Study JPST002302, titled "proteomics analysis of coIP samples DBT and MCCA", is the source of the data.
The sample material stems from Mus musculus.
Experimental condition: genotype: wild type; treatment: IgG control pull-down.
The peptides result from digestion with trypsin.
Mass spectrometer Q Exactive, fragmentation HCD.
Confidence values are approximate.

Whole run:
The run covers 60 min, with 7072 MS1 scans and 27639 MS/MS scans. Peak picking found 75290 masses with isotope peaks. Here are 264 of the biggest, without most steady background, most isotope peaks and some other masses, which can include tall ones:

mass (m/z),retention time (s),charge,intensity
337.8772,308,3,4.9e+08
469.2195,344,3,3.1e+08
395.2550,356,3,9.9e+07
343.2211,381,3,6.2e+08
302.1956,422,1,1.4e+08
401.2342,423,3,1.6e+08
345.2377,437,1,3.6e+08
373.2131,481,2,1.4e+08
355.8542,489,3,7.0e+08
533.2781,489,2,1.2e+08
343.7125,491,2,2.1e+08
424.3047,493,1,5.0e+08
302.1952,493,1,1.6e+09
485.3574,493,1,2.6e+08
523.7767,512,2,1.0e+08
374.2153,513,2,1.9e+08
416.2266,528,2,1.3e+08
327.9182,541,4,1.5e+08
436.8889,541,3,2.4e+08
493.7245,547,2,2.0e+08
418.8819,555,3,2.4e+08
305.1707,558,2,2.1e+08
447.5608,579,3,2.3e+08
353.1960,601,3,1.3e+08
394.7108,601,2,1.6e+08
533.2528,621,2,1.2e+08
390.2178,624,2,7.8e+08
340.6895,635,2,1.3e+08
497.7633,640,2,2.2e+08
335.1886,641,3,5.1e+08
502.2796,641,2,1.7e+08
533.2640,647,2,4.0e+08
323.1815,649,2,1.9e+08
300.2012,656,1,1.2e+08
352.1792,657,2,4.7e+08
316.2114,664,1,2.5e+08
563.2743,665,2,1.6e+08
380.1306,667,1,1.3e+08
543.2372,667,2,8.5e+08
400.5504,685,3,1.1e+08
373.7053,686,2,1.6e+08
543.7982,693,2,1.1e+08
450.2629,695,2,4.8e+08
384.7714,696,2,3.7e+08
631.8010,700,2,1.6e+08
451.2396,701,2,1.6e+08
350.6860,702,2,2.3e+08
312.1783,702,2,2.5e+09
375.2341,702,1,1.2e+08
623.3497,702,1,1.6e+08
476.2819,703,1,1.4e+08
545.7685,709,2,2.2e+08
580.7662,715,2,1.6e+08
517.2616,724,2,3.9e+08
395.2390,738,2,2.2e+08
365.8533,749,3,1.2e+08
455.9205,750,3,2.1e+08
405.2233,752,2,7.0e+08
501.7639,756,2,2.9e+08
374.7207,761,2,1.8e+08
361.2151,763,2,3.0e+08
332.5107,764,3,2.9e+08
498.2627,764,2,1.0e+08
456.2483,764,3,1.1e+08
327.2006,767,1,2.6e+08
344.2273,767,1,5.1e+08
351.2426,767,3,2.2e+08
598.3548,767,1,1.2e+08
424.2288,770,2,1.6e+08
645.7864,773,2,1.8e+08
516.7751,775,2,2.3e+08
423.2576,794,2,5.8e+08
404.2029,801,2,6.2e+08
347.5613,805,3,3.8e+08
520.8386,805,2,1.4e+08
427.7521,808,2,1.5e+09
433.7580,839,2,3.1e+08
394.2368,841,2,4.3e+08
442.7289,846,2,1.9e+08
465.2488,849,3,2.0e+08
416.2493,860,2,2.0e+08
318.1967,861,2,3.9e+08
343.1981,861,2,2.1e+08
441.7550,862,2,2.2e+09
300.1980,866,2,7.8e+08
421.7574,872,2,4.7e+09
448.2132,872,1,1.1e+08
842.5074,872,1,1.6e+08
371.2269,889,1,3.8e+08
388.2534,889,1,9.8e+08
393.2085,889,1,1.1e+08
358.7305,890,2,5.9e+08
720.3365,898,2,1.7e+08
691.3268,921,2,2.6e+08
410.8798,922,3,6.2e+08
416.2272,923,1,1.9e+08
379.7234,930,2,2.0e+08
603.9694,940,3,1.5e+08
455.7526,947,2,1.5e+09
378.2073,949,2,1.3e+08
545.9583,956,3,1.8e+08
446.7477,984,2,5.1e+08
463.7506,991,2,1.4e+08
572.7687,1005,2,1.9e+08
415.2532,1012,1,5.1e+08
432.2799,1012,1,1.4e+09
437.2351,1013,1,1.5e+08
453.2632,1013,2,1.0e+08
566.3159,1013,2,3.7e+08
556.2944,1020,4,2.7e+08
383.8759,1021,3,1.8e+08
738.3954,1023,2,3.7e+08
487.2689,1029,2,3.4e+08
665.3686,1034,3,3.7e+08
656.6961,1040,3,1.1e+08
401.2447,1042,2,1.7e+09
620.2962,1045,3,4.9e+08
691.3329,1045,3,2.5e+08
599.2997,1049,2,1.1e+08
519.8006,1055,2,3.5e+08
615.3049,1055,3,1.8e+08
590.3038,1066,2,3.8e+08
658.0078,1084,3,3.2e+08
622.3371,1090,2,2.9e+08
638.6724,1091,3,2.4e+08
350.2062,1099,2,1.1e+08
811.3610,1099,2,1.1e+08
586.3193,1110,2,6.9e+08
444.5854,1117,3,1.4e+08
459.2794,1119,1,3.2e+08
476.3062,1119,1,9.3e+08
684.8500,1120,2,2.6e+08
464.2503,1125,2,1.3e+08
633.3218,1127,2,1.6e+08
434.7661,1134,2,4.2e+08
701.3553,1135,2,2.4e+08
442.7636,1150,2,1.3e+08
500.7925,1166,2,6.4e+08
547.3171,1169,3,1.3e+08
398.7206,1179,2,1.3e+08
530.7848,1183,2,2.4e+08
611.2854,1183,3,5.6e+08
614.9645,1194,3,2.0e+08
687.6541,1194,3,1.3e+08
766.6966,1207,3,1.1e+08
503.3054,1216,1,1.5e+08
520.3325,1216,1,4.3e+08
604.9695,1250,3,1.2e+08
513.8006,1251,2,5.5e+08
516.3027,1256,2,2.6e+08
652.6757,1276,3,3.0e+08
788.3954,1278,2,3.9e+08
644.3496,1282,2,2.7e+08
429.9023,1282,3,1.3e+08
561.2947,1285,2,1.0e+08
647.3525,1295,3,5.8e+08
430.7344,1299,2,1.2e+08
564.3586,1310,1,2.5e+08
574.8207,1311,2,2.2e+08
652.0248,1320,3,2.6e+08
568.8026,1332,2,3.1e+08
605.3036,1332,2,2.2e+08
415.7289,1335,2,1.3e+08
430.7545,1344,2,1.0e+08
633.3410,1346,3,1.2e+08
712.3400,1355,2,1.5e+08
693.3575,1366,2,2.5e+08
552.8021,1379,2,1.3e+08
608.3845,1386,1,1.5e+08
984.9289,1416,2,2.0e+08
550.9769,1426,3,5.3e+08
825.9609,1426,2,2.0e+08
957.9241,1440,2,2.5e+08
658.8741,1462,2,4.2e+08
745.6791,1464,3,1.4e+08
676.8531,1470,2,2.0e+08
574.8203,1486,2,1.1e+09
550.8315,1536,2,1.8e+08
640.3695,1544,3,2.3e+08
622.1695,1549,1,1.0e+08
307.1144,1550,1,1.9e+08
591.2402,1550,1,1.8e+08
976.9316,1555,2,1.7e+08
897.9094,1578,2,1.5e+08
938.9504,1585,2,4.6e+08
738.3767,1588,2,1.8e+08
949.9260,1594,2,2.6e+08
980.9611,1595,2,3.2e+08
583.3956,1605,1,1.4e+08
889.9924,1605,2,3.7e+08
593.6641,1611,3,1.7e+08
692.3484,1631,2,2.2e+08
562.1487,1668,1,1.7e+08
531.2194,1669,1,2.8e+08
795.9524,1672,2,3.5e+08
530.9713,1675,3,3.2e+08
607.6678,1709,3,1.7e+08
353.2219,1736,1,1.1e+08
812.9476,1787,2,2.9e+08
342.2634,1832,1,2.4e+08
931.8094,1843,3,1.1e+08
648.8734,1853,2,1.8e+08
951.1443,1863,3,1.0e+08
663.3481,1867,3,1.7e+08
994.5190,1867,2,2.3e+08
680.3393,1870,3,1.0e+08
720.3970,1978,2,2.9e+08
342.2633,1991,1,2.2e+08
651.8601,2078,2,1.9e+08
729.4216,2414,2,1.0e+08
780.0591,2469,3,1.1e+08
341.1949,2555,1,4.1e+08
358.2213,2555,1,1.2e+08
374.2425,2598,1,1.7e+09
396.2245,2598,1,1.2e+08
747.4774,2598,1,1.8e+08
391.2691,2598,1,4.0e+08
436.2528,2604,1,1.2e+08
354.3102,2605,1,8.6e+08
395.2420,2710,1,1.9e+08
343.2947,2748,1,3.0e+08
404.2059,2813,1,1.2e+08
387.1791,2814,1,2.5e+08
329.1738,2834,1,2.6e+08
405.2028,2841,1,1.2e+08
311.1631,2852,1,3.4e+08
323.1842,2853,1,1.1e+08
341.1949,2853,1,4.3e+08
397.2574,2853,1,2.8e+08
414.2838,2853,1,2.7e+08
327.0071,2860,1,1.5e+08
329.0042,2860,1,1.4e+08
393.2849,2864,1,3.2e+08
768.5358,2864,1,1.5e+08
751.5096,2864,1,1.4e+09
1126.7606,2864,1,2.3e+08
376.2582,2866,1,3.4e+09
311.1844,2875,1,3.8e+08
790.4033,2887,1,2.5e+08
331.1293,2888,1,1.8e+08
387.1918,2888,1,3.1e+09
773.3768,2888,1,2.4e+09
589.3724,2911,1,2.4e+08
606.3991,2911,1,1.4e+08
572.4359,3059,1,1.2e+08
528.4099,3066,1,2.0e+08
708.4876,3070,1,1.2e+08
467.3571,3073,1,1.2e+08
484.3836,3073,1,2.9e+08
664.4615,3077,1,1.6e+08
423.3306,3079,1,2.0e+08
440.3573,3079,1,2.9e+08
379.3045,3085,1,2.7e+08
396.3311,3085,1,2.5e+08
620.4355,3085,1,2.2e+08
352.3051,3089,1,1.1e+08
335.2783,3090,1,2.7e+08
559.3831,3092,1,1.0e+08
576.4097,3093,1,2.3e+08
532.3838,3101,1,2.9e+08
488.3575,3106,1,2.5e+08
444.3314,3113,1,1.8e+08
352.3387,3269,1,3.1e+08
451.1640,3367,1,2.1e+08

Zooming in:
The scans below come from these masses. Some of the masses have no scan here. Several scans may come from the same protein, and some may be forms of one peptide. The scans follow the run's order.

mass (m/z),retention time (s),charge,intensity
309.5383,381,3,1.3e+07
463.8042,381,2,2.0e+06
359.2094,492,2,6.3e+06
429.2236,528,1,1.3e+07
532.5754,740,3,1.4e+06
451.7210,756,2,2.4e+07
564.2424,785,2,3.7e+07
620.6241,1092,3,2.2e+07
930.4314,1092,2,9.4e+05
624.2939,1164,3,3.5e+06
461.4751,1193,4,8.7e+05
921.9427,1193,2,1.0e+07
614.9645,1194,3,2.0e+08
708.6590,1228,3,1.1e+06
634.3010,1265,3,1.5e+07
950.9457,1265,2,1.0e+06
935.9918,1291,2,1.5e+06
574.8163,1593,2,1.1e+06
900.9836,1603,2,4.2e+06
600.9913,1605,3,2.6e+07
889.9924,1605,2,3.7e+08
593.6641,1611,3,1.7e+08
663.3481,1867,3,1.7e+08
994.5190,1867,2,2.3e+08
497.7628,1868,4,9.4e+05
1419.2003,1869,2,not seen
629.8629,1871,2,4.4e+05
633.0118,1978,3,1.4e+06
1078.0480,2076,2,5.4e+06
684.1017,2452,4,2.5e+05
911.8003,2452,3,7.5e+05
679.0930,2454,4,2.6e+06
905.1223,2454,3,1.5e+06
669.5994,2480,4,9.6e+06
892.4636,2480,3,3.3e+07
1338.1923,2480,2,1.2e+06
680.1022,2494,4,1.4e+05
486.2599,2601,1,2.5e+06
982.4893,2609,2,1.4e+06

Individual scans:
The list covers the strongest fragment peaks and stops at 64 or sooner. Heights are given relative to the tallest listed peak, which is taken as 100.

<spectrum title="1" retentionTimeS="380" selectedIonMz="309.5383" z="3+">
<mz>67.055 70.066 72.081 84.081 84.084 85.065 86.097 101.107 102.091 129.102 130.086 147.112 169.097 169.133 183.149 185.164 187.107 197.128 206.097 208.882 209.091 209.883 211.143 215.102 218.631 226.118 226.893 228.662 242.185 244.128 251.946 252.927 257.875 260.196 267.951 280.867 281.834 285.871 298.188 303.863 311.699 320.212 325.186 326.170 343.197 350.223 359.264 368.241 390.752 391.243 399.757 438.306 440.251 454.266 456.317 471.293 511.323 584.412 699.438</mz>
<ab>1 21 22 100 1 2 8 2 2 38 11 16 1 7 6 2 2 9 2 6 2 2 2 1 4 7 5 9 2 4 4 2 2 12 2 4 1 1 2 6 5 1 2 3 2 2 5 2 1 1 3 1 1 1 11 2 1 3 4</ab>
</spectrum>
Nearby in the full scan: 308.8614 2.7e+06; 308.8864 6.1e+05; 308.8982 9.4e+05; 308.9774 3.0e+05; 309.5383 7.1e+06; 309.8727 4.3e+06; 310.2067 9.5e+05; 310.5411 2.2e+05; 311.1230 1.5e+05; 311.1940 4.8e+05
Best hit: KSALAPVIK [secure, 98%]
From: Intraflagellar transport protein 81 homolog (Ift81, O35594)
Annotation: imm K-NH3 (84.081), y1-H2O (129.102), imm V (72.081), imm P (70.066), y1 (147.112), y2 (260.196), y1-NH3 (130.086), y4 (456.317), y4++ (228.662), imm L/I (86.097), parent-NH3+++ (303.863), y3 (359.264), y8++ (399.757), int(SALA) (343.197), a1 (101.107), y2-H2O (242.185), b5 (471.293), b5-NH3 (454.266), y8-NH3++ (391.243), y4-H2O (438.306), b8++ (390.752)

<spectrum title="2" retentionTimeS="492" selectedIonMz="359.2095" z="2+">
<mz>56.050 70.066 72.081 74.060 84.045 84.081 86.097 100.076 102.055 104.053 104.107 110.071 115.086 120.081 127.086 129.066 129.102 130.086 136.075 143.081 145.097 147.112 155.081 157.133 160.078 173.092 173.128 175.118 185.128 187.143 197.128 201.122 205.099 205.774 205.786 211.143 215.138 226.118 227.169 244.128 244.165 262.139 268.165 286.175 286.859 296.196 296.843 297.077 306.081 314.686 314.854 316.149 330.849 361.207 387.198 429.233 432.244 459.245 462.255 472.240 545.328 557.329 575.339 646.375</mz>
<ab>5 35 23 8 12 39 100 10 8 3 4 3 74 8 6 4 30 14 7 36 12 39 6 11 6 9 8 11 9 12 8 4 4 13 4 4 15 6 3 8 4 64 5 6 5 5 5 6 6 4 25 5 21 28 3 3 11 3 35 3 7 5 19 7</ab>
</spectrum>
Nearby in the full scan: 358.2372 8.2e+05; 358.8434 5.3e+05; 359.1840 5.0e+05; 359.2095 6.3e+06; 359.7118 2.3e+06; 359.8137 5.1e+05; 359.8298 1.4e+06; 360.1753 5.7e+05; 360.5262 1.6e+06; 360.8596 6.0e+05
Best hit: ATLAVDK [secure, 99%]
From: IgM heavy chain VDJ region (X5J4N8)
Annotation: imm L/I (86.097), y2 (262.139), imm K-NH3 (84.081), y1 (147.112), y1-H2O (129.102), y3 (361.207), imm V (72.081), y1-NH3 (130.086), a2 (145.097), y4 (432.244), b2 (173.092), imm T (74.060), y2-H2O (244.128), y6 (646.375), y5 (545.328), b2-H2O (155.081), b3 (286.175), b3-H2O (268.165), y6-H2O++ (314.686)

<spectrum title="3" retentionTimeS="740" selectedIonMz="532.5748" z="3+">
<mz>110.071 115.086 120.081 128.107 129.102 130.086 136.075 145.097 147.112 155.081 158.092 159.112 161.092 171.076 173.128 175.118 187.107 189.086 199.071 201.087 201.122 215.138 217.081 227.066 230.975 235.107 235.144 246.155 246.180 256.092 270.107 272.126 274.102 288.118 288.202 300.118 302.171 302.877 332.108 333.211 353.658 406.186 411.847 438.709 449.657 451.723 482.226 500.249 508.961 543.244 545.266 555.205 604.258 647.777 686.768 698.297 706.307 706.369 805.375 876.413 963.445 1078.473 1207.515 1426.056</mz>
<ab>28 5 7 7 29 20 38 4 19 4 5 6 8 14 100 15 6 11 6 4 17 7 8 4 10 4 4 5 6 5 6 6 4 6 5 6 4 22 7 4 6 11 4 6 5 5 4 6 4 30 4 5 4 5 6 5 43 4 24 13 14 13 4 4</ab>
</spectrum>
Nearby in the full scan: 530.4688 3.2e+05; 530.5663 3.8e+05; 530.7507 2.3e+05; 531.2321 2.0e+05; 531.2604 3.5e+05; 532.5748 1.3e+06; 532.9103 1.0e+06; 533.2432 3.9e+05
Best hit: SLTSEDSAVYHC(cam)AR [favoured, 75%]
Annotation: a2 (173.128), y5 (706.307), imm Y (136.075), y4 (543.244), imm H (110.071), y6 (805.375), b2 (201.122), y1 (175.118), int(TS-H2O) (171.076), y8 (963.445), y7 (876.413), y9 (1078.473), y3 (406.186), int(TS) (189.086), int(SE) (217.081), int(TS-CO) (161.092), int(LT) (215.138), int(SED) (332.108), y7++ (438.709), int(SE-H2O) (199.071), y5++ (353.658), y4++ (272.126), y11++ (647.777), y2 (246.155), y12++ (698.297), int(DSA-H2O) (256.092), y1-NH3 (158.092), b3 (302.171), y10++ (604.258), y10 (1207.515), int(DSA) (274.102), y8++ (482.226)

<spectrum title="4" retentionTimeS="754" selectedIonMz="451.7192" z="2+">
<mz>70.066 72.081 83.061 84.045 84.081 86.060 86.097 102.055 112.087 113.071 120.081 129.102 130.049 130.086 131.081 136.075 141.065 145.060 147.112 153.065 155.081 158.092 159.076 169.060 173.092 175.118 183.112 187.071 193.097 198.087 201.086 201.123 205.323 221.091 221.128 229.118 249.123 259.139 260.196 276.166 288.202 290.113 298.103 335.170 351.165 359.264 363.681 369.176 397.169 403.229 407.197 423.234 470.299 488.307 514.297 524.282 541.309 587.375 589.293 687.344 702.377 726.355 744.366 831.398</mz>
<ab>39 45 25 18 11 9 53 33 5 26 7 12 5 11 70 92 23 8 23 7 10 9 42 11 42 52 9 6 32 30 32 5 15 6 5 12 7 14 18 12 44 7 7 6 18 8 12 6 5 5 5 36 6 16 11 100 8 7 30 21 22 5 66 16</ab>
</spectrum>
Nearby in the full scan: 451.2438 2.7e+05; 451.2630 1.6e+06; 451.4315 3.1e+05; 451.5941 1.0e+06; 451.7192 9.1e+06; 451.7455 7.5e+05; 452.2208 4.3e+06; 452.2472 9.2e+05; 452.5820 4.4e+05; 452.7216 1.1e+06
Best hit: ASGYTFTR [probable, 90%]
From: MAb 106 heavy chain (HC, A0A0F7R1P3)
Annotation: y4 (524.282), imm Y (136.075), a2 (131.081), y6 (744.366), y1 (175.118), b2 (159.076), y3 (423.234), int(GY-CO) (193.097), b3-H2O (198.087), b2-H2O (141.065), y5 (687.344), y7 (831.398), y2-NH3 (259.139), y2 (276.166), y6-H2O++ (363.681), y1-NH3 (158.092), int(SG) (145.060), int(TF) (249.123), imm F (120.081), int(GY) (221.091), y5-H2O++ (335.170), int(TF-CO) (221.128), imm R-NH3 (112.087), y6-H2O (726.355), y7-H2O++ (407.197)

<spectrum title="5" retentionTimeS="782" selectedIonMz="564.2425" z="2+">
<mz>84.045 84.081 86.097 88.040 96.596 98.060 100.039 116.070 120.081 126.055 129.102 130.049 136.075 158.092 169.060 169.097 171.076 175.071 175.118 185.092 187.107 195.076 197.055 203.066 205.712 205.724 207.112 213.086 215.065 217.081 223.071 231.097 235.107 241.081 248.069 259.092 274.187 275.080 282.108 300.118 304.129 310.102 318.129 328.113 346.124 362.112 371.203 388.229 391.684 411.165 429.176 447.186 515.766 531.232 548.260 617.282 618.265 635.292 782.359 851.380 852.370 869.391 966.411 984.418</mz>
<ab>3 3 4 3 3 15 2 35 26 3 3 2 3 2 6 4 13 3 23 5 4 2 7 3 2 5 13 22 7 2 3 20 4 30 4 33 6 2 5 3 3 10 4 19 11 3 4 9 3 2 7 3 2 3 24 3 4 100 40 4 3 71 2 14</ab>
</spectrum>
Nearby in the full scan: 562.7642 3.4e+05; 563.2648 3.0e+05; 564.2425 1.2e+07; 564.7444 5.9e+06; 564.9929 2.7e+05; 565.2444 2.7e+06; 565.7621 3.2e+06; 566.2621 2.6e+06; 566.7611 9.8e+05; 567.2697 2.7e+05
Best hit: (ac)-TDSFSC(cam)NVR [probable, 85%]
From: Immunoglobulin heavy constant gamma 2B (Ighg2b, P01867)
Annotation: y5 (635.292), y7 (869.391), y6 (782.359), a1 (116.070), b2 (259.092), b2-H2O (241.081), imm F (120.081), y4 (548.260), y1 (175.118), a2 (231.097), b3-H2O (328.113), y8 (984.418), int(SF-CO) (207.112), b3 (346.124), y3 (388.229), y2 (274.187), int(SF) (235.107), y3-NH3 (371.203), y7-H2O (851.380), int(SC(cam)) (248.069), y5-NH3 (618.265), a3 (318.129), int(DS-CO) (175.071), int(SC(cam)N) (362.112), int(DS) (203.066), y7-NH3 (852.370), y4-NH3 (531.232), y6++ (391.684), y5-H2O (617.282), imm D (88.040), y1-NH3 (158.092), int(C(cam)N) (275.080), y8-H2O (966.411)

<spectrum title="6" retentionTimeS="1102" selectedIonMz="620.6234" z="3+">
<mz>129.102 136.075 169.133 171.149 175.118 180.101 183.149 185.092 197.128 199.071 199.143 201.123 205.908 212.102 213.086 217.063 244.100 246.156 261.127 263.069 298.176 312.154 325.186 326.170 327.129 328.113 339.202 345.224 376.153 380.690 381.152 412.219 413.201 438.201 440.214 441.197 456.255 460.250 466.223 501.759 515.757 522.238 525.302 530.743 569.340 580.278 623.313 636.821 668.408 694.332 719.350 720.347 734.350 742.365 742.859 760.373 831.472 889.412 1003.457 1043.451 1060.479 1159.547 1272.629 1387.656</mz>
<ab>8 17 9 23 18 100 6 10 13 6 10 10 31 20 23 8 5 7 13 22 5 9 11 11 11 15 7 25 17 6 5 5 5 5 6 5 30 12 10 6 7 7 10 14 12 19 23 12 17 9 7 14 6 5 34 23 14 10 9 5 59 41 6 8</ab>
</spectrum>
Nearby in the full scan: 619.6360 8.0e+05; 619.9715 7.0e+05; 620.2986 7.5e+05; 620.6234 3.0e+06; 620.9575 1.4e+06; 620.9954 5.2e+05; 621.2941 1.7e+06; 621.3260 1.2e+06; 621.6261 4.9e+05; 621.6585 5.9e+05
Best hit: IM(ox)DPN(deam)IVGNEHYDVAR [secure, 99%]
From: ATP synthase F(1) complex catalytic subunit beta, mitochondrial (Atp5f1b, P56480)
Annotation: y9 (1060.479), y10 (1159.547), y13++ (742.859), y3 (345.224), y6 (760.373), int(DP) (213.086), y5 (623.313), int(M(ox)D) (263.069), y10++ (580.278), y1 (175.118), b3 (376.153), imm Y (136.075), int(DPN(deam)) (328.113), y9++ (530.743), b2 (261.127), b2-CH4SO (197.128), y4 (460.250), y11++ (636.821), int(PN(deam)I) (326.170), int(DP-CO) (185.092), y7 (889.412), y12++ (694.332), y8 (1003.457), b3-CH4SO (312.154), y12 (1387.656), y2 (246.156), y6++ (380.690), y11 (1272.629), y13-NH3++ (734.350), int(DPN(deam)I) (441.197), y6-H2O (742.365), int(NEH) (381.152), y9-NH3 (1043.451)

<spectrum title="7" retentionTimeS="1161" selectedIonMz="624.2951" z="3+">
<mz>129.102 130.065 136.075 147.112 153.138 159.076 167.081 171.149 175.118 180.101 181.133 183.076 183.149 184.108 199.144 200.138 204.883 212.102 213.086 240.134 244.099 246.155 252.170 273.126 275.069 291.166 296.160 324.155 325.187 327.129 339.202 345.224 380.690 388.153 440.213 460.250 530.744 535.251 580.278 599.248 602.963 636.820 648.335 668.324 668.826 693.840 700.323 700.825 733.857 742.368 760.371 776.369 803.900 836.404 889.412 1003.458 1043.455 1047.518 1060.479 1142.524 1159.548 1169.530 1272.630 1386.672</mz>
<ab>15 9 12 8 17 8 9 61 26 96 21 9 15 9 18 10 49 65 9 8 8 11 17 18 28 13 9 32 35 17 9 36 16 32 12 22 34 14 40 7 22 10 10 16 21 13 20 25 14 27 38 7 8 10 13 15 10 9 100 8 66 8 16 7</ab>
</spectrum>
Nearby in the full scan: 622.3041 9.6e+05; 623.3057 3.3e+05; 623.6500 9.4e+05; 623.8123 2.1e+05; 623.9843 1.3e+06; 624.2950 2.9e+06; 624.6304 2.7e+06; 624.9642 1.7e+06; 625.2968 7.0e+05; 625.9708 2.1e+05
Relative to scan 6, the neutral mass is about 11.02 Da heavier. Recurring here: that scan's y7, y8, y9, y9++, y10, y10++, y11 and y11++.
Best hit: (fo)-IMDPNIVGNEHYDVAR [probable, 85%]
From: ATP synthase F(1) complex catalytic subunit beta, mitochondrial (Atp5f1b, P56480)
Annotation: y9 (1060.479), y10 (1159.548), int(PN) (212.102), y10++ (580.278), y6 (760.371), y3 (345.224), int(PNI) (325.187), y9++ (530.744), b3 (388.153), y13++ (742.368), y1 (175.118), y4 (460.250), b2 (273.126), int(DPN) (327.129), y6++ (380.690), y11 (1272.630), y8 (1003.458), y13-NH3++ (733.857), y7 (889.412), y12++ (693.840), imm Y (136.075), int(DPNI) (440.213), y2 (246.155), y11++ (636.820), y9-NH3 (1043.455), int(PN-CO) (184.108), int(DP) (213.086), y10-NH3 (1142.524), b5 (599.248), y12 (1386.672)

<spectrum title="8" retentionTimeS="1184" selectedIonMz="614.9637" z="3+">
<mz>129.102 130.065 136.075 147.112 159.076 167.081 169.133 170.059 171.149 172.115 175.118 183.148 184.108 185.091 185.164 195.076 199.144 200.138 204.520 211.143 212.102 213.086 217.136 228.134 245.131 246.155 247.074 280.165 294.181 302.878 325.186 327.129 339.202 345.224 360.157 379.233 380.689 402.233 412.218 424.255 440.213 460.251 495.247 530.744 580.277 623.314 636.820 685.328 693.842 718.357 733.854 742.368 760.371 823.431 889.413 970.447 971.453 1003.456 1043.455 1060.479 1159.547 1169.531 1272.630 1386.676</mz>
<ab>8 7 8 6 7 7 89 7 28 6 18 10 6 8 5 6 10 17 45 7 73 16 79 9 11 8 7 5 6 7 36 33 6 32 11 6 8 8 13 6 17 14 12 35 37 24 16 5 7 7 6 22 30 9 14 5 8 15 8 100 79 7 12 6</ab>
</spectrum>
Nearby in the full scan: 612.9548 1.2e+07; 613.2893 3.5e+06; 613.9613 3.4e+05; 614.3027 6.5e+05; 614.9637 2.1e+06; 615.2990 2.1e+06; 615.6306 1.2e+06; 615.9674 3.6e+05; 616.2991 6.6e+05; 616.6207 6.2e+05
Against scan 7, the neutral mass is about 27.99 Da lighter. Recurring here: scan 7's y9++, y10, y10++, y11, y11++, y12, y12++ and y13++. Moved by the same mass: that scan's b2 to 245.131, b3 to 360.157.
Best hit: IMDPNIVGNEHYDVAR [secure, 99%]
From: ATP synthase F(1) complex catalytic subunit beta, mitochondrial (Atp5f1b, P56480)
Annotation: y9 (1060.479), y10 (1159.547), a2 (217.136), int(PN) (212.102), y10++ (580.277), int(PNI) (325.186), y9++ (530.744), int(DPN) (327.129), y3 (345.224), y6 (760.371), y5 (623.314), y13++ (742.368), y1 (175.118), int(DPNI) (440.213), int(NI-CO) (200.138), int(DP) (213.086), y11++ (636.820), y8 (1003.456), y4 (460.251), y7 (889.413), y11 (1272.630), y13+++ (495.247), b3 (360.157), b2 (245.131), int(NI) (228.134), imm Y (136.075), y2 (246.155), y6++ (380.689), y9-NH3 (1043.455), int(DP-CO) (185.091), y12++ (693.842), int(MD) (247.074), int(PN-CO) (184.108), int(PNIV) (424.255), y12 (1386.676), y13-NH3++ (733.854), y12-NH3++ (685.328)

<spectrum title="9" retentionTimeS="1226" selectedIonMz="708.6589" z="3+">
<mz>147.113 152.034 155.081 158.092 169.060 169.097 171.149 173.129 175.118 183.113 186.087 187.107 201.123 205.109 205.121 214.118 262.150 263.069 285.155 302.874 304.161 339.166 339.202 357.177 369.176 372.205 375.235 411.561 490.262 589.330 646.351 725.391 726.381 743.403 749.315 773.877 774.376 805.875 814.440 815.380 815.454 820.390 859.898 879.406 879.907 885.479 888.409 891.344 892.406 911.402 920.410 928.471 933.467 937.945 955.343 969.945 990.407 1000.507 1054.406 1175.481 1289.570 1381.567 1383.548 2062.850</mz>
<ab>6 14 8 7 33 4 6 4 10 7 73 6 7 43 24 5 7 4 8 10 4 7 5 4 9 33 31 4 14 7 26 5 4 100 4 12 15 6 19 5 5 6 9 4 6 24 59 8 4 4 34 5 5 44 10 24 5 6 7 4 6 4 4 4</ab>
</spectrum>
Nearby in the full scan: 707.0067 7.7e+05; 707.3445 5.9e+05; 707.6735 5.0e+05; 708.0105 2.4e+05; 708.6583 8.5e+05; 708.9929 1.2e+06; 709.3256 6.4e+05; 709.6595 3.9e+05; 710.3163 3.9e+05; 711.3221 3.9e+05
Best hit: GQVGGDVNVEM(ox)DAAPGVDLSR with a sodium ion in place of a proton (+21.982 Da); the site is not settled [probable, 90%]
From: Keratin, type I cytoskeletal 14 (KRT14, P02533, Homo sapiens) (or a close relative), a common contaminant
Annotation: y7 (743.403), b2 (186.087), y18-CH4SO++ (888.409), y19-CH4SO++ (937.945), y18++ (920.410), b2-NH3 (169.060), y7++ (372.205), y3 (375.235), y6 (646.351), y9 (885.479), y19++ (969.945), y8 (814.440), y15-CH4SO++ 13C (774.376), y4 (490.262), y15-CH4SO++ (773.877), y1 (175.118), int(PGVD) (369.176), b3 (285.155), int(PG) (155.081), int(LS-H2O) (183.113), y5 (589.330), a2 (158.092), y2 (262.150), int(LS) (201.123), y15++ (805.875), y10 (1000.507), int(VN) (214.118), y7-H2O (725.391), int(AP) (169.097), b14 (1381.567), int(M(ox)D) (263.069), y7-NH3 (726.381), y18-H2O++ (911.402), int(LS-CO) (173.129)

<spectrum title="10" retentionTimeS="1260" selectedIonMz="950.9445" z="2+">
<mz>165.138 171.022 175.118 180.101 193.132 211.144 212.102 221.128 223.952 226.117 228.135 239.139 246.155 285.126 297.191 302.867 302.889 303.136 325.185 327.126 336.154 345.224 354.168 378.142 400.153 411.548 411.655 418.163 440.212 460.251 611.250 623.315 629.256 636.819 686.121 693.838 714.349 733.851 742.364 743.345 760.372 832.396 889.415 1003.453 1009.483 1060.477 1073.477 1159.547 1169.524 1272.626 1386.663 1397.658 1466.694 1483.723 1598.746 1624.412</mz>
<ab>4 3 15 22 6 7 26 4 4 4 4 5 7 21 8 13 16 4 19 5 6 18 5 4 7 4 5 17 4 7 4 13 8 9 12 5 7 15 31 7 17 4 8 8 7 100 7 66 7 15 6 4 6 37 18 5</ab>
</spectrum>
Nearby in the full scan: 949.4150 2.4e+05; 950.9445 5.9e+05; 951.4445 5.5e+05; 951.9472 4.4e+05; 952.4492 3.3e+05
Against scan 6, this peptide measures about 41.03 Da heavier. Shared peaks include scan 6's y5, y6, y7, y8, y9, y10, y11 and y11++.
Best hit: (ac)-IM(ox)DPNIVGNEHYDVAR [probable, 85%]
From: ATP synthase F(1) complex catalytic subunit beta, mitochondrial (Atp5f1b, P56480)
Annotation: y9 (1060.477), y10 (1159.547), y13 (1483.723), y13++ (742.364), int(PN) (212.102), b2-H2O (285.126), int(PNI) (325.185), y3 (345.224), y14 (1598.746), y6 (760.372), b3 (418.163), y13-NH3++ (733.851), y1 (175.118), y11 (1272.626), y5 (623.315), y11++ (636.819), b5 (629.256), y7 (889.415), y8 (1003.453), y6-NH3 (743.345), y4 (460.251), y2 (246.155), b3-H2O (400.153), y12 (1386.663), y13-NH3 (1466.694), y12++ (693.838), b3-CH4SO (354.168), b2-CH4SO (239.139), int(DPN) (327.126), int(DPNI) (440.212), b2 (303.136), int(NI) (228.135), b5-H2O (611.250)

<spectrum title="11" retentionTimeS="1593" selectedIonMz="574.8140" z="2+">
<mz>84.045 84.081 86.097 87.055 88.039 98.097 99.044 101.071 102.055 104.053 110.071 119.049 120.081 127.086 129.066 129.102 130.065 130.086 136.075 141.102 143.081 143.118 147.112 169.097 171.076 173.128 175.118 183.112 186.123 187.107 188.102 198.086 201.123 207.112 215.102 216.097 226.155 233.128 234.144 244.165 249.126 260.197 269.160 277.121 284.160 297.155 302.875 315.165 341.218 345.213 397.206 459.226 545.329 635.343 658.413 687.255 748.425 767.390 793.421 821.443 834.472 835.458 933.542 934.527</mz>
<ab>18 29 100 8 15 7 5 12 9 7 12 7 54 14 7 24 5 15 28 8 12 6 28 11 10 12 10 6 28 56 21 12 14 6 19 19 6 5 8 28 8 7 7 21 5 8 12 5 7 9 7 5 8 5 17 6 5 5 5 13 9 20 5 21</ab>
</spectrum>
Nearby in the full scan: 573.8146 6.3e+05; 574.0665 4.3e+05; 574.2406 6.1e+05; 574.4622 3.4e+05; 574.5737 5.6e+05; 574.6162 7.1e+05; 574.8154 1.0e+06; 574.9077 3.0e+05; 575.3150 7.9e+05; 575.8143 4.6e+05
Best hit: DVLM(diox)ISLTPK [probable, 90%]
From: Immunoglobulin heavy constant gamma 2B (Ighg2b, P01867)
Annotation: imm L/I (86.097), a2 (187.107), imm K-NH3 (84.081), y1 (147.112), y2 (244.165), y1-H2O (129.102), y8 (934.527), b2 (215.102), y6 (658.413), a1 (88.039), y1-NH3 (130.086), y7 (821.443), y3 (345.213), y5 (545.329), imm M (104.053), y2-H2O (226.155)

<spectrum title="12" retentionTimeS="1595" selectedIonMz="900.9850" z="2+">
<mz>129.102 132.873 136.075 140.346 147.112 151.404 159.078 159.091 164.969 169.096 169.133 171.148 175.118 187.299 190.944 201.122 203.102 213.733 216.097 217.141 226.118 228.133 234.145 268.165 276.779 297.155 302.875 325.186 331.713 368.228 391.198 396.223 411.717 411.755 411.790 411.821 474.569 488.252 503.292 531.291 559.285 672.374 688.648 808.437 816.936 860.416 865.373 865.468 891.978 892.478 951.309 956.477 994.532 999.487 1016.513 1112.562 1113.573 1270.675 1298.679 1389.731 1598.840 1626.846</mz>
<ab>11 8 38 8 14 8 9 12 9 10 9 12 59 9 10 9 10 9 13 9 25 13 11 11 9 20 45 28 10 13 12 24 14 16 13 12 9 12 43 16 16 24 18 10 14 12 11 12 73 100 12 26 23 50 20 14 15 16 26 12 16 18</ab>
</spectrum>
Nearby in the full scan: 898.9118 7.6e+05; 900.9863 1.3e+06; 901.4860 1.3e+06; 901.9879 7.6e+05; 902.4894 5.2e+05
Best hit: APQVYILPPPAEQLSR with a sodium ion in place of a proton (+21.982 Da) (unlocalised) [probable, 90%]
From: Immunoglobulin heavy constant gamma 2B (Ighg2b, P01867)
Annotation: parent-H2O++ 13C (892.478), parent-H2O++ (891.978), y1 (175.118), y9-NH3 (999.487), y4 (503.292), imm Y (136.075), int(PQV) (325.186), b12 (1298.679), int(PQ) (226.118), b6 (672.374), b4 (396.223), y9 (1016.513), b3 (297.155), b15 (1626.846), b5 (559.285), a12 (1270.675), a5 (531.291), y10-NH3 13C (1113.573), y14++ (816.936), y10-NH3 (1112.562), int(QV) (228.133), a4 (368.228), int(PQVY) (488.252), y15++ (865.468), int(QVY) (391.198), b2 (169.096), int(LS) (201.122)

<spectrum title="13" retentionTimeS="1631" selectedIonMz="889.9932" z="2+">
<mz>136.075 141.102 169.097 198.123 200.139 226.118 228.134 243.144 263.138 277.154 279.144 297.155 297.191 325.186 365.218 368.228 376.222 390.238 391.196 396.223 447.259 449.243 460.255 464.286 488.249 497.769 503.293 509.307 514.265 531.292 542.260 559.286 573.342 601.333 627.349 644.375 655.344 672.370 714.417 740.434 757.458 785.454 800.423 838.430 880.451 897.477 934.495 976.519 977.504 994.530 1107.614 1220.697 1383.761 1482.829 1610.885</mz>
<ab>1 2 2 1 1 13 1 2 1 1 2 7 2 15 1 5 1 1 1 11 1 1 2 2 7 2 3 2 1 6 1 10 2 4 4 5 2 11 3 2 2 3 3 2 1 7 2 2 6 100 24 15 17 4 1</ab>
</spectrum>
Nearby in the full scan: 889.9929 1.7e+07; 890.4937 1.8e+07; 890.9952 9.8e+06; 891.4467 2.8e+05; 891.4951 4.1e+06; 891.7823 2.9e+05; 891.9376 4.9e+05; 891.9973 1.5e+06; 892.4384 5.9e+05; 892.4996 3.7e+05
Compared with scan 12, this peptide measures about 21.98 Da lighter. Recurring here: scan 12's b2, b3, b4, b5, b6 and y4. Moved by the same mass: that scan's y9 to 994.530.
Best hit: APQVYILPPPAEQLSR [secure, 99%]
From: Immunoglobulin heavy constant gamma 2B (Ighg2b, P01867)
Annotation: y9 (994.530), y10 (1107.614), y12 (1383.761), int(PQV) (325.186), y11 (1220.697), int(PQ) (226.118), b4 (396.223), b6 (672.370), b5 (559.286), int(PQVY) (488.249), y8 (897.477), b3 (297.155), y9-NH3 (977.504), a5 (531.292), a4 (368.228), a6 (644.375), int(PQVYI) (601.333), y13 (1482.829), y4 (503.293), b7 (785.454), y7 (800.423), int(PQVYIL) (714.417), b2 (169.097), y9++ (497.769), b3-H2O (279.144), a7 (757.458), y9-H2O (976.519), b6-NH3 (655.344), a2 (141.102), int(QVY) (391.196), int(VY) (263.138), y14 (1610.885), int(VYI) (376.222), y8-NH3 (880.451), int(QV) (228.134), b5-NH3 (542.260), int(YI) (277.154), int(QV-CO) (200.139), int(PQ-CO) (198.123), y8++ (449.243), int(YIL) (390.238), imm Y (136.075)

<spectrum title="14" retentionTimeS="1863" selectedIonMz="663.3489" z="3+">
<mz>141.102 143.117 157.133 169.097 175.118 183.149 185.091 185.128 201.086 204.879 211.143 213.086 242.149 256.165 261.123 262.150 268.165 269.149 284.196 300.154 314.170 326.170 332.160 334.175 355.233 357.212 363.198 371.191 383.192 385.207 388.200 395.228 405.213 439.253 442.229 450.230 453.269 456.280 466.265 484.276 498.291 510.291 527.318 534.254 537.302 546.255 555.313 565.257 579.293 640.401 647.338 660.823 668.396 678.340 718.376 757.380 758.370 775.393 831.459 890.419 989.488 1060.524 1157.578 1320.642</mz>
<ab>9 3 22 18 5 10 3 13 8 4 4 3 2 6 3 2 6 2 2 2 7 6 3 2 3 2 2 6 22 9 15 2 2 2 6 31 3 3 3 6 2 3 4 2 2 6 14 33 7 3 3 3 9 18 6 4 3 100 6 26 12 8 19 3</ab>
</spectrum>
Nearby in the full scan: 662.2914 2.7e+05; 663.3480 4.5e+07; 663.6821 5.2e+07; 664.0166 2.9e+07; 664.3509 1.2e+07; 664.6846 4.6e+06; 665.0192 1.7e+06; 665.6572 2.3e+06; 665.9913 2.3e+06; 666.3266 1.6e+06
Best hit: AIAELGIYPAVDPLDSTSR [secure, 99%]
From: ATP synthase F(1) complex catalytic subunit beta, mitochondrial (Atp5f1b, P56480)
Annotation: y7 (775.393), y5 (565.257), y4 (450.230), y8 (890.419), int(PAVD) (383.192), a2 (157.133), y11 (1157.578), int(PA) (169.097), y6 (678.340), y7++ (388.200), b6 (555.313), b2 (185.128), y9 (989.488), int(PL-CO) (183.149), int(PA-CO) (141.102), b4 (385.207), b7 (668.396), y10 (1060.524), int(AE) (201.086), int(IAE) (314.170), y11++ (579.293), int(PAV) (268.165), b3 (256.165), int(AELG) (371.191), int(DPL) (326.170), b8 (831.459), y1 (175.118), int(PL) (211.143), y7-H2O (757.380), a6 (527.318), int(YPA) (332.160), y7-NH3 (758.370), int(YP) (261.123), a7 (640.401), int(DP-CO) (185.091), int(DP) (213.086), y12 (1320.642), y12++ (660.823), a4 (357.212), y3 (363.198), int(ELG) (300.154), int(LGI) (284.196), b6-H2O (537.302), y2 (262.150), int(GIY) (334.175), b5 (498.291)

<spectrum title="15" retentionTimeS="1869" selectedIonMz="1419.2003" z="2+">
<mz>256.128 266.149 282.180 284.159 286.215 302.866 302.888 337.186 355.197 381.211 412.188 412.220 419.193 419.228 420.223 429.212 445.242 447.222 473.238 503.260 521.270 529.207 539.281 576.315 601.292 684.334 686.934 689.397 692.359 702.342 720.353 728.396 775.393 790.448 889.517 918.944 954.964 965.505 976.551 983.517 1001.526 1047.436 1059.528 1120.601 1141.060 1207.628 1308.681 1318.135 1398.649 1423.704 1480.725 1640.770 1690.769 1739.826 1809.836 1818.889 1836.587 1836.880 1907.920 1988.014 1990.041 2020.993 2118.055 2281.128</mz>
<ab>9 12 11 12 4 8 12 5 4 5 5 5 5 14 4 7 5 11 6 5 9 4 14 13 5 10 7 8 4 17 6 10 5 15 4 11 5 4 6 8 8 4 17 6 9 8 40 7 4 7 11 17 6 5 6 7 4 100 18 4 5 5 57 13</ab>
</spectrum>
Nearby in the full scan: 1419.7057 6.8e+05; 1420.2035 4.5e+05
Best hit: TTAPSVYPLAPVC(cam)GDTSGSSVTLGC(cam)LVK [favoured, 75%]
Annotation: y18 (1836.880), y21 (2118.055), y13 (1308.681), y19 (1907.920), y21++ (1059.528), y16 (1640.770), b7-H2O (702.342), y7 (790.448), b6-H2O (539.281), y5 (576.315), y22 (2281.128), int(PSV) (284.159), int(PSV-H2O) (266.149), y18++ (918.944), int(PLA) (282.180), int(PSVY) (447.222), y15 (1480.725), y22++ (1141.060), b3-H2O (256.128), y6 (689.397), b10 (1001.526), y12 (1207.628), b10-H2O (983.517), y18-H2O (1818.889), y14 (1423.704), y9 (976.551), y11 (1120.601), b7 (720.353), int(YPLA) (445.242), y17 (1739.826), y20 (2020.993), int(PVC(cam)GD) (529.207), a7 (692.359), int(APSV) (355.197), y8 (889.517)

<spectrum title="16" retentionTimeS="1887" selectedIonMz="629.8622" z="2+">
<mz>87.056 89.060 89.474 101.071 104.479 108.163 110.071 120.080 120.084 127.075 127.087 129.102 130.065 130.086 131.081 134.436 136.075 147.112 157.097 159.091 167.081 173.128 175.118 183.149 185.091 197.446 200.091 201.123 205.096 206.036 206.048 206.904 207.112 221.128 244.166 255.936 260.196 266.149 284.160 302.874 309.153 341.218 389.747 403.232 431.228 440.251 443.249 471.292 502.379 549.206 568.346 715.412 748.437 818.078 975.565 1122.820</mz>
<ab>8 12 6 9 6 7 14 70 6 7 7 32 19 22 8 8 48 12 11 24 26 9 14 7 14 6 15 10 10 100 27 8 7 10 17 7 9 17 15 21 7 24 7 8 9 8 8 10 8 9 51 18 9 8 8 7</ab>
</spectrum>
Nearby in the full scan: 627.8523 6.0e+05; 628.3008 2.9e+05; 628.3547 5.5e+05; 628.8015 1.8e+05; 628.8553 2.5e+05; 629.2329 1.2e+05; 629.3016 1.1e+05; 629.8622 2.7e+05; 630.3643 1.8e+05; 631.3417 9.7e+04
Best hit: PSVFIFPPNIK [secure, 99%]
From: Immunoglobulin heavy constant gamma 2B (Ighg2b, P01867)
Annotation: imm F (120.080), y5 (568.346), y1-H2O (129.102), b2-H2O (167.081), y1-NH3 (130.086), y6 (715.412), b3-H2O (266.149), b3 (284.160), b2 (185.091), y1 (147.112), a2 (157.097), y4 (471.292), y2 (260.196), b4 (431.228), y8 (975.565), a4 (403.232), imm N (87.056), int(PPN) (309.153)

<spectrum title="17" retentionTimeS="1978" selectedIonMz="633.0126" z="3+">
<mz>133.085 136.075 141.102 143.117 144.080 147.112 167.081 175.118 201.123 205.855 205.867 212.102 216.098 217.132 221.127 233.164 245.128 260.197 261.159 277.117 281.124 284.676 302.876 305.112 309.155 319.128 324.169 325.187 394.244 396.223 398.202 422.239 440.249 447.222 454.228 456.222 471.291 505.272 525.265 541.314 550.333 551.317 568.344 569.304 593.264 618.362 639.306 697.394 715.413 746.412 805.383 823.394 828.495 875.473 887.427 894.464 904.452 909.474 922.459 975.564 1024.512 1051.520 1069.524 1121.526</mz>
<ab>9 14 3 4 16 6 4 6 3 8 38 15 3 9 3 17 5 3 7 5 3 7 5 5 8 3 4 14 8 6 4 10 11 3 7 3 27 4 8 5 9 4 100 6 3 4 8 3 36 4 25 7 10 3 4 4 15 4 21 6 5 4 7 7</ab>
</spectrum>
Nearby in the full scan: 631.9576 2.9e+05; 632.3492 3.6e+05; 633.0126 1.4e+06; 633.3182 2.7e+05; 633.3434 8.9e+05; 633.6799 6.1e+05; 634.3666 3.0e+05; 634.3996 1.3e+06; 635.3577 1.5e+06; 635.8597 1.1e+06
Relative to scan 16, this peptide measures about 638.31 Da heavier. The peaks in common include that scan's y1, y2, y4, y5, y6 and y8. Shifted by that mass: scan 16's b2 to 823.394 (b9 here), b3 to 922.459 (b10 here), b4 to 1069.524 (b11 here).
Best hit: APNLEGGPSVFIFPPNIK [secure, 99%]
From: Immunoglobulin heavy constant gamma 2B (Ighg2b, P01867)
Annotation: y5 (568.344), y6 (715.413), y4 (471.291), b9-H2O (805.383), b10 (922.459), int(FI-CO) (233.164), int(PN) (212.102), b10-H2O (904.452), int(PNL) (325.187), int(PPNI) (422.239), y7 (828.495), int(FP-CO) (217.132), b7 (639.306), int(PPN) (309.155), b5 (525.265), int(FI) (261.159), int(PNLE) (454.228), b11 (1069.524), b9 (823.394), y5++ (284.676), y1 (147.112), b4 (396.223), y8 (975.564), int(FP) (245.128), a10 (894.464), b11-H2O (1051.520), y5-NH3 (551.317), y2 (260.197), int(FPPN) (456.222), a2 (141.102)

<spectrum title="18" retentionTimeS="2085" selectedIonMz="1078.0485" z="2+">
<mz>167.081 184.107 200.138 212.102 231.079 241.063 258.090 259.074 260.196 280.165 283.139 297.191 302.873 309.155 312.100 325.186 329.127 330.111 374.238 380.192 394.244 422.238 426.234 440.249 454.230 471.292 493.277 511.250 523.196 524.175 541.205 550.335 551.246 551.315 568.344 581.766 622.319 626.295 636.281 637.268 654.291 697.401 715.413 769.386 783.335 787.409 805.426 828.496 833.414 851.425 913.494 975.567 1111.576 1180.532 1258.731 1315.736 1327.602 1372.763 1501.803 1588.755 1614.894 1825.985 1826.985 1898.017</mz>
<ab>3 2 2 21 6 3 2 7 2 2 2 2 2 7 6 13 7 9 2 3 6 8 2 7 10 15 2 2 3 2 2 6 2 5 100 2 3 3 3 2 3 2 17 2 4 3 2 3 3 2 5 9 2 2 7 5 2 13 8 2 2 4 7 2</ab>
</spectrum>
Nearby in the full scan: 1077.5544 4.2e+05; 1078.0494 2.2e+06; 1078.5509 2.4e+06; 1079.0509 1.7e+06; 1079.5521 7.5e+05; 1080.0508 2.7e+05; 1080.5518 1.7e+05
Best hit: C(cam)PAPN(deam)LEGGPSVFIFPPNIK [outside chance, 30%]
From: Immunoglobulin heavy constant gamma 2B (Ighg2b, P01867), if the peptide is right
Annotation: y5 (568.344), int(PN) (212.102), y6 (715.413), y4 (471.292), y13 (1372.763), int(PNI) (325.186), y8 (975.567), y14 (1501.803), int(PPNI) (422.238), y11 (1258.731), y17 (1826.985), b3 (329.127), int(PPN) (309.155), y12 (1315.736), y5-NH3 (551.315), b7 (783.335), b6-H2O (636.281), a6 (626.295), b6 (654.291), y7 (828.496), b5-H2O (523.196), y15 (1614.894), y3 (374.238), b12 (1180.532), b5-NH3 (524.175), b5 (541.205), int(PN-CO) (184.107), b6-NH3 (637.268), b13 (1327.602), b2 (258.090), y18 (1898.017), y2 (260.196)

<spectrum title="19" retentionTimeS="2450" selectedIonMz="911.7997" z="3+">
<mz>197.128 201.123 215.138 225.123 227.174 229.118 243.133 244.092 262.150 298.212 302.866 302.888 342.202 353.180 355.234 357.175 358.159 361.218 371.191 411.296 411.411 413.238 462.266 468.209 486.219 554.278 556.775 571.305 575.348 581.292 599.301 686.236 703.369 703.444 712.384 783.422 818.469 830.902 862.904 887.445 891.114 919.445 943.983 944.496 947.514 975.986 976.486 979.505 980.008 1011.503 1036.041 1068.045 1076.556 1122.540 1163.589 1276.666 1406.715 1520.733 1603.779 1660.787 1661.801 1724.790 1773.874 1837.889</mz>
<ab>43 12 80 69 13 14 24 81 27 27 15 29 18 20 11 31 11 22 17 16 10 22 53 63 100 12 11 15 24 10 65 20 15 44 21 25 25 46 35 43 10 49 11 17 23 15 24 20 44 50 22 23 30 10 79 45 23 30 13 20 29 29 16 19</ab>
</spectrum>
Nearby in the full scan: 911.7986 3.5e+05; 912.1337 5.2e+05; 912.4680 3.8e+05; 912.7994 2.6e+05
Best hit: (ac)-SLQDIIAILGM(ox)DELSEEDKLTVSR [probable, 85%]
From: ATP synthase F(1) complex catalytic subunit beta, mitochondrial (Atp5f1b, P56480)
Annotation: b4 (486.219), int(QD) (244.092), a2 (215.138), y10 (1163.589), b2-H2O (225.123), b5 (599.301), b4-H2O (468.209), y4 (462.266), y18++ (1011.503), y16++ (919.445), y15-CH4SO++ (830.902), y11 (1276.666), y6 (703.444), y18-CH4SO++ 13C (980.008), y16-CH4SO++ (887.445), y15++ (862.904), int(LQD) (357.175), y9 (1076.556), y13 (1520.733), y15-CH4SO 13C (1661.801), y15 (1724.790), int(IIA) (298.212), y2 (262.150), b7 (783.422), y7 (818.469), b2 (243.133), y5 (575.348), y17++ 13C (976.486), y8 (947.514), y19++ (1068.045), y3 (361.218), y19-CH4SO++ (1036.041), int(DIIA) (413.238), b6 (712.384), y18-CH4SO++ (979.505), b3-H2O (353.180), y15-CH4SO (1660.787), y16 (1837.889), int(DII) (342.202), b3 (371.191), int(IIAI) (411.296), y16-CH4SO (1773.874), a5 (571.305), y17++ (975.986), int(DI) (229.118), y14-CH4SO (1603.779), int(II) (227.174), int(LS) (201.123), int(DEL) (358.159), y17-CH4SO++ (943.983), int(AILG) (355.234), b5-H2O (581.292)

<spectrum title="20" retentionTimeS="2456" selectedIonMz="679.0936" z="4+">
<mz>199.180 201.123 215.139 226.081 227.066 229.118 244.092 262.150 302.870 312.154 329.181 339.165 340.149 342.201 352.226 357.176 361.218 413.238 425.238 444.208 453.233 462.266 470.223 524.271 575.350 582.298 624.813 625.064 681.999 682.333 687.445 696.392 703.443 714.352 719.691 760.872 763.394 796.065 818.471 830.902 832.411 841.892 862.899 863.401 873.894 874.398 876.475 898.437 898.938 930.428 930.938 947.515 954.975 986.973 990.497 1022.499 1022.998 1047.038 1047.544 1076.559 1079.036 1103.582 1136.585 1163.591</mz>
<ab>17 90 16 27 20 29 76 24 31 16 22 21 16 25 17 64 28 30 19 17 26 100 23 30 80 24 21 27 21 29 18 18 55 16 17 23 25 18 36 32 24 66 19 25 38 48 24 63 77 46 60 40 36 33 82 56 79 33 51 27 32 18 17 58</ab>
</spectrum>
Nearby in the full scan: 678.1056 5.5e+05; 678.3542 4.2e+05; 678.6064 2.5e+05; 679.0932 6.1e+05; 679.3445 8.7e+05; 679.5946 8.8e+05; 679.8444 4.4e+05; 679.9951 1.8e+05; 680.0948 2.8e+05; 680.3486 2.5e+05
Compared with scan 19, this peptide measures about 20.03 Da lighter. Recurring here: that scan's y3, y4, y5, y6, y7, y8, y9 and y10.
Best hit: SLQDIIAILGM(ox)DELSEEDKLTVSR with a sodium ion in place of a proton (+21.982 Da); the site is not settled [probable, 90%]
From: ATP synthase F(1) complex catalytic subunit beta, mitochondrial (Atp5f1b, P56480)
Annotation: y4 (462.266), b2 (201.123), y18-CH4SO++ (990.497), y5 (575.350), y18++ 13C (1022.998), y16-CH4SO++ 13C (898.938), y15-CH4SO++ (841.892), int(LQD) (357.176), y16-CH4SO++ (898.437), y16++ 13C (930.938), y10 (1163.591), y18++ (1022.499), y6 (703.443), y19-CH4SO++ 13C (1047.544), y15++ 13C (874.398), y16++ (930.428), y8 (947.515), y15++ (873.894), y7 (818.471), y17-CH4SO++ (954.975), y17++ (986.973), y19-CH4SO++ (1047.038), y19++ (1079.036), int(DIIA) (413.238), y18+++ 13C (682.333), y3 (361.218), y9 (1076.559), int(DII) (342.201), y10++ (582.298), y2 (262.150), b3 (329.181), y18+++ (681.999), y6++ (352.226), b4 (444.208), y19+++ (719.691), y12++ (714.352), b3-NH3 (312.154)

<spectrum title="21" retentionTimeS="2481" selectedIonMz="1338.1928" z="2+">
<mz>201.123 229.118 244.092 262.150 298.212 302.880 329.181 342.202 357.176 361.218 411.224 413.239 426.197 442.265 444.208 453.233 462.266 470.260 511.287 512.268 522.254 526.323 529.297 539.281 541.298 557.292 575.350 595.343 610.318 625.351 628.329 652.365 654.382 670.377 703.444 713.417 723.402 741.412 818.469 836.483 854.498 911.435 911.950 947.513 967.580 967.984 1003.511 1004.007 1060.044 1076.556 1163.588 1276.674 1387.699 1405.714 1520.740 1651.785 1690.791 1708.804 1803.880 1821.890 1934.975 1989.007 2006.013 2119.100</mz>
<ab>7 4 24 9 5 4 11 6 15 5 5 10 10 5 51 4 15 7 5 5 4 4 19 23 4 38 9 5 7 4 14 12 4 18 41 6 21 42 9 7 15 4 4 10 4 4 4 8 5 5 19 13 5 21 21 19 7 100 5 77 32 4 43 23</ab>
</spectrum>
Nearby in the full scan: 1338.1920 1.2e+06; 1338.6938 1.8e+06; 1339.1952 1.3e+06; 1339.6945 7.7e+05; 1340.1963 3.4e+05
Relative to scan 20, the neutral mass is about 37.97 Da lighter. Recurring here: scan 20's y3, y4, y5, y6, y7, y8, y9 and y10. Shifted by that mass, divided by the ion's charge: that scan's y17++ to 967.984, y18++ to 1003.511, y19++ to 1060.044.
Best hit: SLQDIIAILGMDELSEEDKLTVSR [secure, 99%]
From: ATP synthase F(1) complex catalytic subunit beta, mitochondrial (Atp5f1b, P56480)
Annotation: y15 (1708.804), y16 (1821.890), b4 (444.208), y18 (2006.013), b7 (741.412), y6 (703.444), b5 (557.292), y17 (1934.975), int(QD) (244.092), b5-H2O (539.281), y19 (2119.100), b7-H2O (723.402), y13 (1520.740), y12 (1405.714), a5 (529.297), y10 (1163.588), y14 (1651.785), b6 (670.377), int(LQD) (357.176), b8 (854.498), y4 (462.266), y11 (1276.674), b6-H2O (652.365), b3 (329.181), b4-H2O (426.197), int(DIIA) (413.239), y8 (947.513), y2 (262.150), y5 (575.350), y7 (818.469), y18++ 13C (1004.007), y15-H2O (1690.791), int(LQDI) (470.260), b2 (201.123), b8-H2O (836.483), int(DII) (342.202), a7 (713.417), y16-H2O (1803.880), y9 (1076.556), y19++ (1060.044), int(IIA) (298.212), y3 (361.218), y12-H2O (1387.699), y18++ (1003.511), int(DI) (229.118), b9 (967.580), y17++ (967.984)

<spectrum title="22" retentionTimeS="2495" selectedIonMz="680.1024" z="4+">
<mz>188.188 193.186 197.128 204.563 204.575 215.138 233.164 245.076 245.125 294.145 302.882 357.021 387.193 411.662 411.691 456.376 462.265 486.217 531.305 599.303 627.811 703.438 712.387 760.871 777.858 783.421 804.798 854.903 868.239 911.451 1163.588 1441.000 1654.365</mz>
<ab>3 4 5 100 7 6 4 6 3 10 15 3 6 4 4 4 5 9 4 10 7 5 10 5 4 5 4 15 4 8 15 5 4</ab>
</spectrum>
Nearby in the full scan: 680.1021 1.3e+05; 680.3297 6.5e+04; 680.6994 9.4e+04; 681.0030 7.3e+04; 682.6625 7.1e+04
Best hit: (ac)-SLQDIIAILGMDELSEEDKLTVSR [outside chance, 35%]
From: ATP synthase F(1) complex catalytic subunit beta, mitochondrial (Atp5f1b, P56480), if the peptide is right
Annotation: y15++ (854.903), y10 (1163.588), b6 (712.387), b5 (599.303), b4 (486.217), y16++ (911.451), a2 (215.138), y4 (462.265), y13++ (760.871), b7 (783.421), y6 (703.438), y2-NH3 (245.125)

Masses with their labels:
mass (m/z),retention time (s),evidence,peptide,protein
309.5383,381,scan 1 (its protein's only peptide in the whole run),KSALAPVIK,Ift81 (rests on one peptide)
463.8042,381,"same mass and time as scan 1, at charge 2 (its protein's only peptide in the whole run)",KSALAPVIK,Ift81 (rests on one peptide)
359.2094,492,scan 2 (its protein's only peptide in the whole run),ATLAVDK,IgM heavy chain VDJ region (X5J4N8) (rests on one peptide)
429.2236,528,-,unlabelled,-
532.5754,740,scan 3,SLTSEDSAVYHC(cam)AR (uncertain),-
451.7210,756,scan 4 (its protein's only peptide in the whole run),ASGYTFTR,MAb 106 heavy chain (A0A0F7R1P3) (rests on one peptide)
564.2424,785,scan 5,(ac)-TDSFSC(cam)NVR,Ighg2b
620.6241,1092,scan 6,IM(ox)DPN(deam)IVGNEHYDVAR,Atp5f1b
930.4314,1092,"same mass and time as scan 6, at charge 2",IM(ox)DPN(deam)IVGNEHYDVAR,Atp5f1b
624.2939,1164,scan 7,(fo)-IMDPNIVGNEHYDVAR,Atp5f1b
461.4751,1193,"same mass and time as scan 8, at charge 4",IMDPNIVGNEHYDVAR,Atp5f1b
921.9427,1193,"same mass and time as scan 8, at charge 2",IMDPNIVGNEHYDVAR,Atp5f1b
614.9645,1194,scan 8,IMDPNIVGNEHYDVAR,Atp5f1b
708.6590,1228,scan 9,"GQVGGDVNVEM(ox)DAAPGVDLSR and a sodium ion in place of a proton (+21.982 Da), position not fixed by the fragments","KRT14 of Homo sapiens (or a close relative), a contaminant"
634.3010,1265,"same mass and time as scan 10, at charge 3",(ac)-IM(ox)DPNIVGNEHYDVAR,Atp5f1b
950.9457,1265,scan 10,(ac)-IM(ox)DPNIVGNEHYDVAR,Atp5f1b
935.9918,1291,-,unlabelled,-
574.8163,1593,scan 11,DVLM(diox)ISLTPK,Ighg2b
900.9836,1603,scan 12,APQVYILPPPAEQLSR + a sodium ion in place of a proton (+21.982 Da) (site open),Ighg2b
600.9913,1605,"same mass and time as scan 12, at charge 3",APQVYILPPPAEQLSR with a sodium ion in place of a proton (+21.982 Da) (unlocalised),Ighg2b
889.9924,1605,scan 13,APQVYILPPPAEQLSR,Ighg2b
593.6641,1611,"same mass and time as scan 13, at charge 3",APQVYILPPPAEQLSR,Ighg2b
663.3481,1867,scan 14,AIAELGIYPAVDPLDSTSR,Atp5f1b
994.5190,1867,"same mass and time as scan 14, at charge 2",AIAELGIYPAVDPLDSTSR,Atp5f1b
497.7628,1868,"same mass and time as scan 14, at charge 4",AIAELGIYPAVDPLDSTSR,Atp5f1b
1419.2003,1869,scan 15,TTAPSVYPLAPVC(cam)GDTSGSSVTLGC(cam)LVK (uncertain),-
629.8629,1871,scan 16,PSVFIFPPNIK,Ighg2b
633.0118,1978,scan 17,APNLEGGPSVFIFPPNIK,Ighg2b
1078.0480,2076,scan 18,C(cam)PAPN(deam)LEGGPSVFIFPPNIK (only a guess),"Ighg2b, if the peptide is right"
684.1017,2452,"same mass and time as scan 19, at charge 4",(ac)-SLQDIIAILGM(ox)DELSEEDKLTVSR,Atp5f1b
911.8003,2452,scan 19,(ac)-SLQDIIAILGM(ox)DELSEEDKLTVSR,Atp5f1b
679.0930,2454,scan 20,"SLQDIIAILGM(ox)DELSEEDKLTVSR plus a sodium ion in place of a proton (+21.982 Da), site not determined",Atp5f1b
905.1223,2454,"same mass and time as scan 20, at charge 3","SLQDIIAILGM(ox)DELSEEDKLTVSR, carrying a sodium ion in place of a proton (+21.982 Da) at an undetermined site",Atp5f1b
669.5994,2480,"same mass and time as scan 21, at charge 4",SLQDIIAILGMDELSEEDKLTVSR,Atp5f1b
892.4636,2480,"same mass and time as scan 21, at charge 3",SLQDIIAILGMDELSEEDKLTVSR,Atp5f1b
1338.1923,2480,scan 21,SLQDIIAILGMDELSEEDKLTVSR,Atp5f1b
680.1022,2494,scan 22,(ac)-SLQDIIAILGMDELSEEDKLTVSR (only a guess),"Atp5f1b, if the peptide is right"
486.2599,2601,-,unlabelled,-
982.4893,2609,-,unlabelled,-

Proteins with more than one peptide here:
- Scans 5, 11, 12, 13, 16 and 17: 5 peptides of Immunoglobulin heavy constant gamma 2B (Ighg2b, P01867). These scans cover residues 119-146, 233-248 and 308-316 of its 404 residues. Scan 18 may belong here too.
- Scans 6, 7, 8, 10, 14, 19, 20 and 21: 3 peptides of ATP synthase F(1) complex catalytic subunit beta, mitochondrial (Atp5f1b, P56480). These scans cover residues 388-422 and 433-456 of its 529 residues. Scan 22 may belong here too.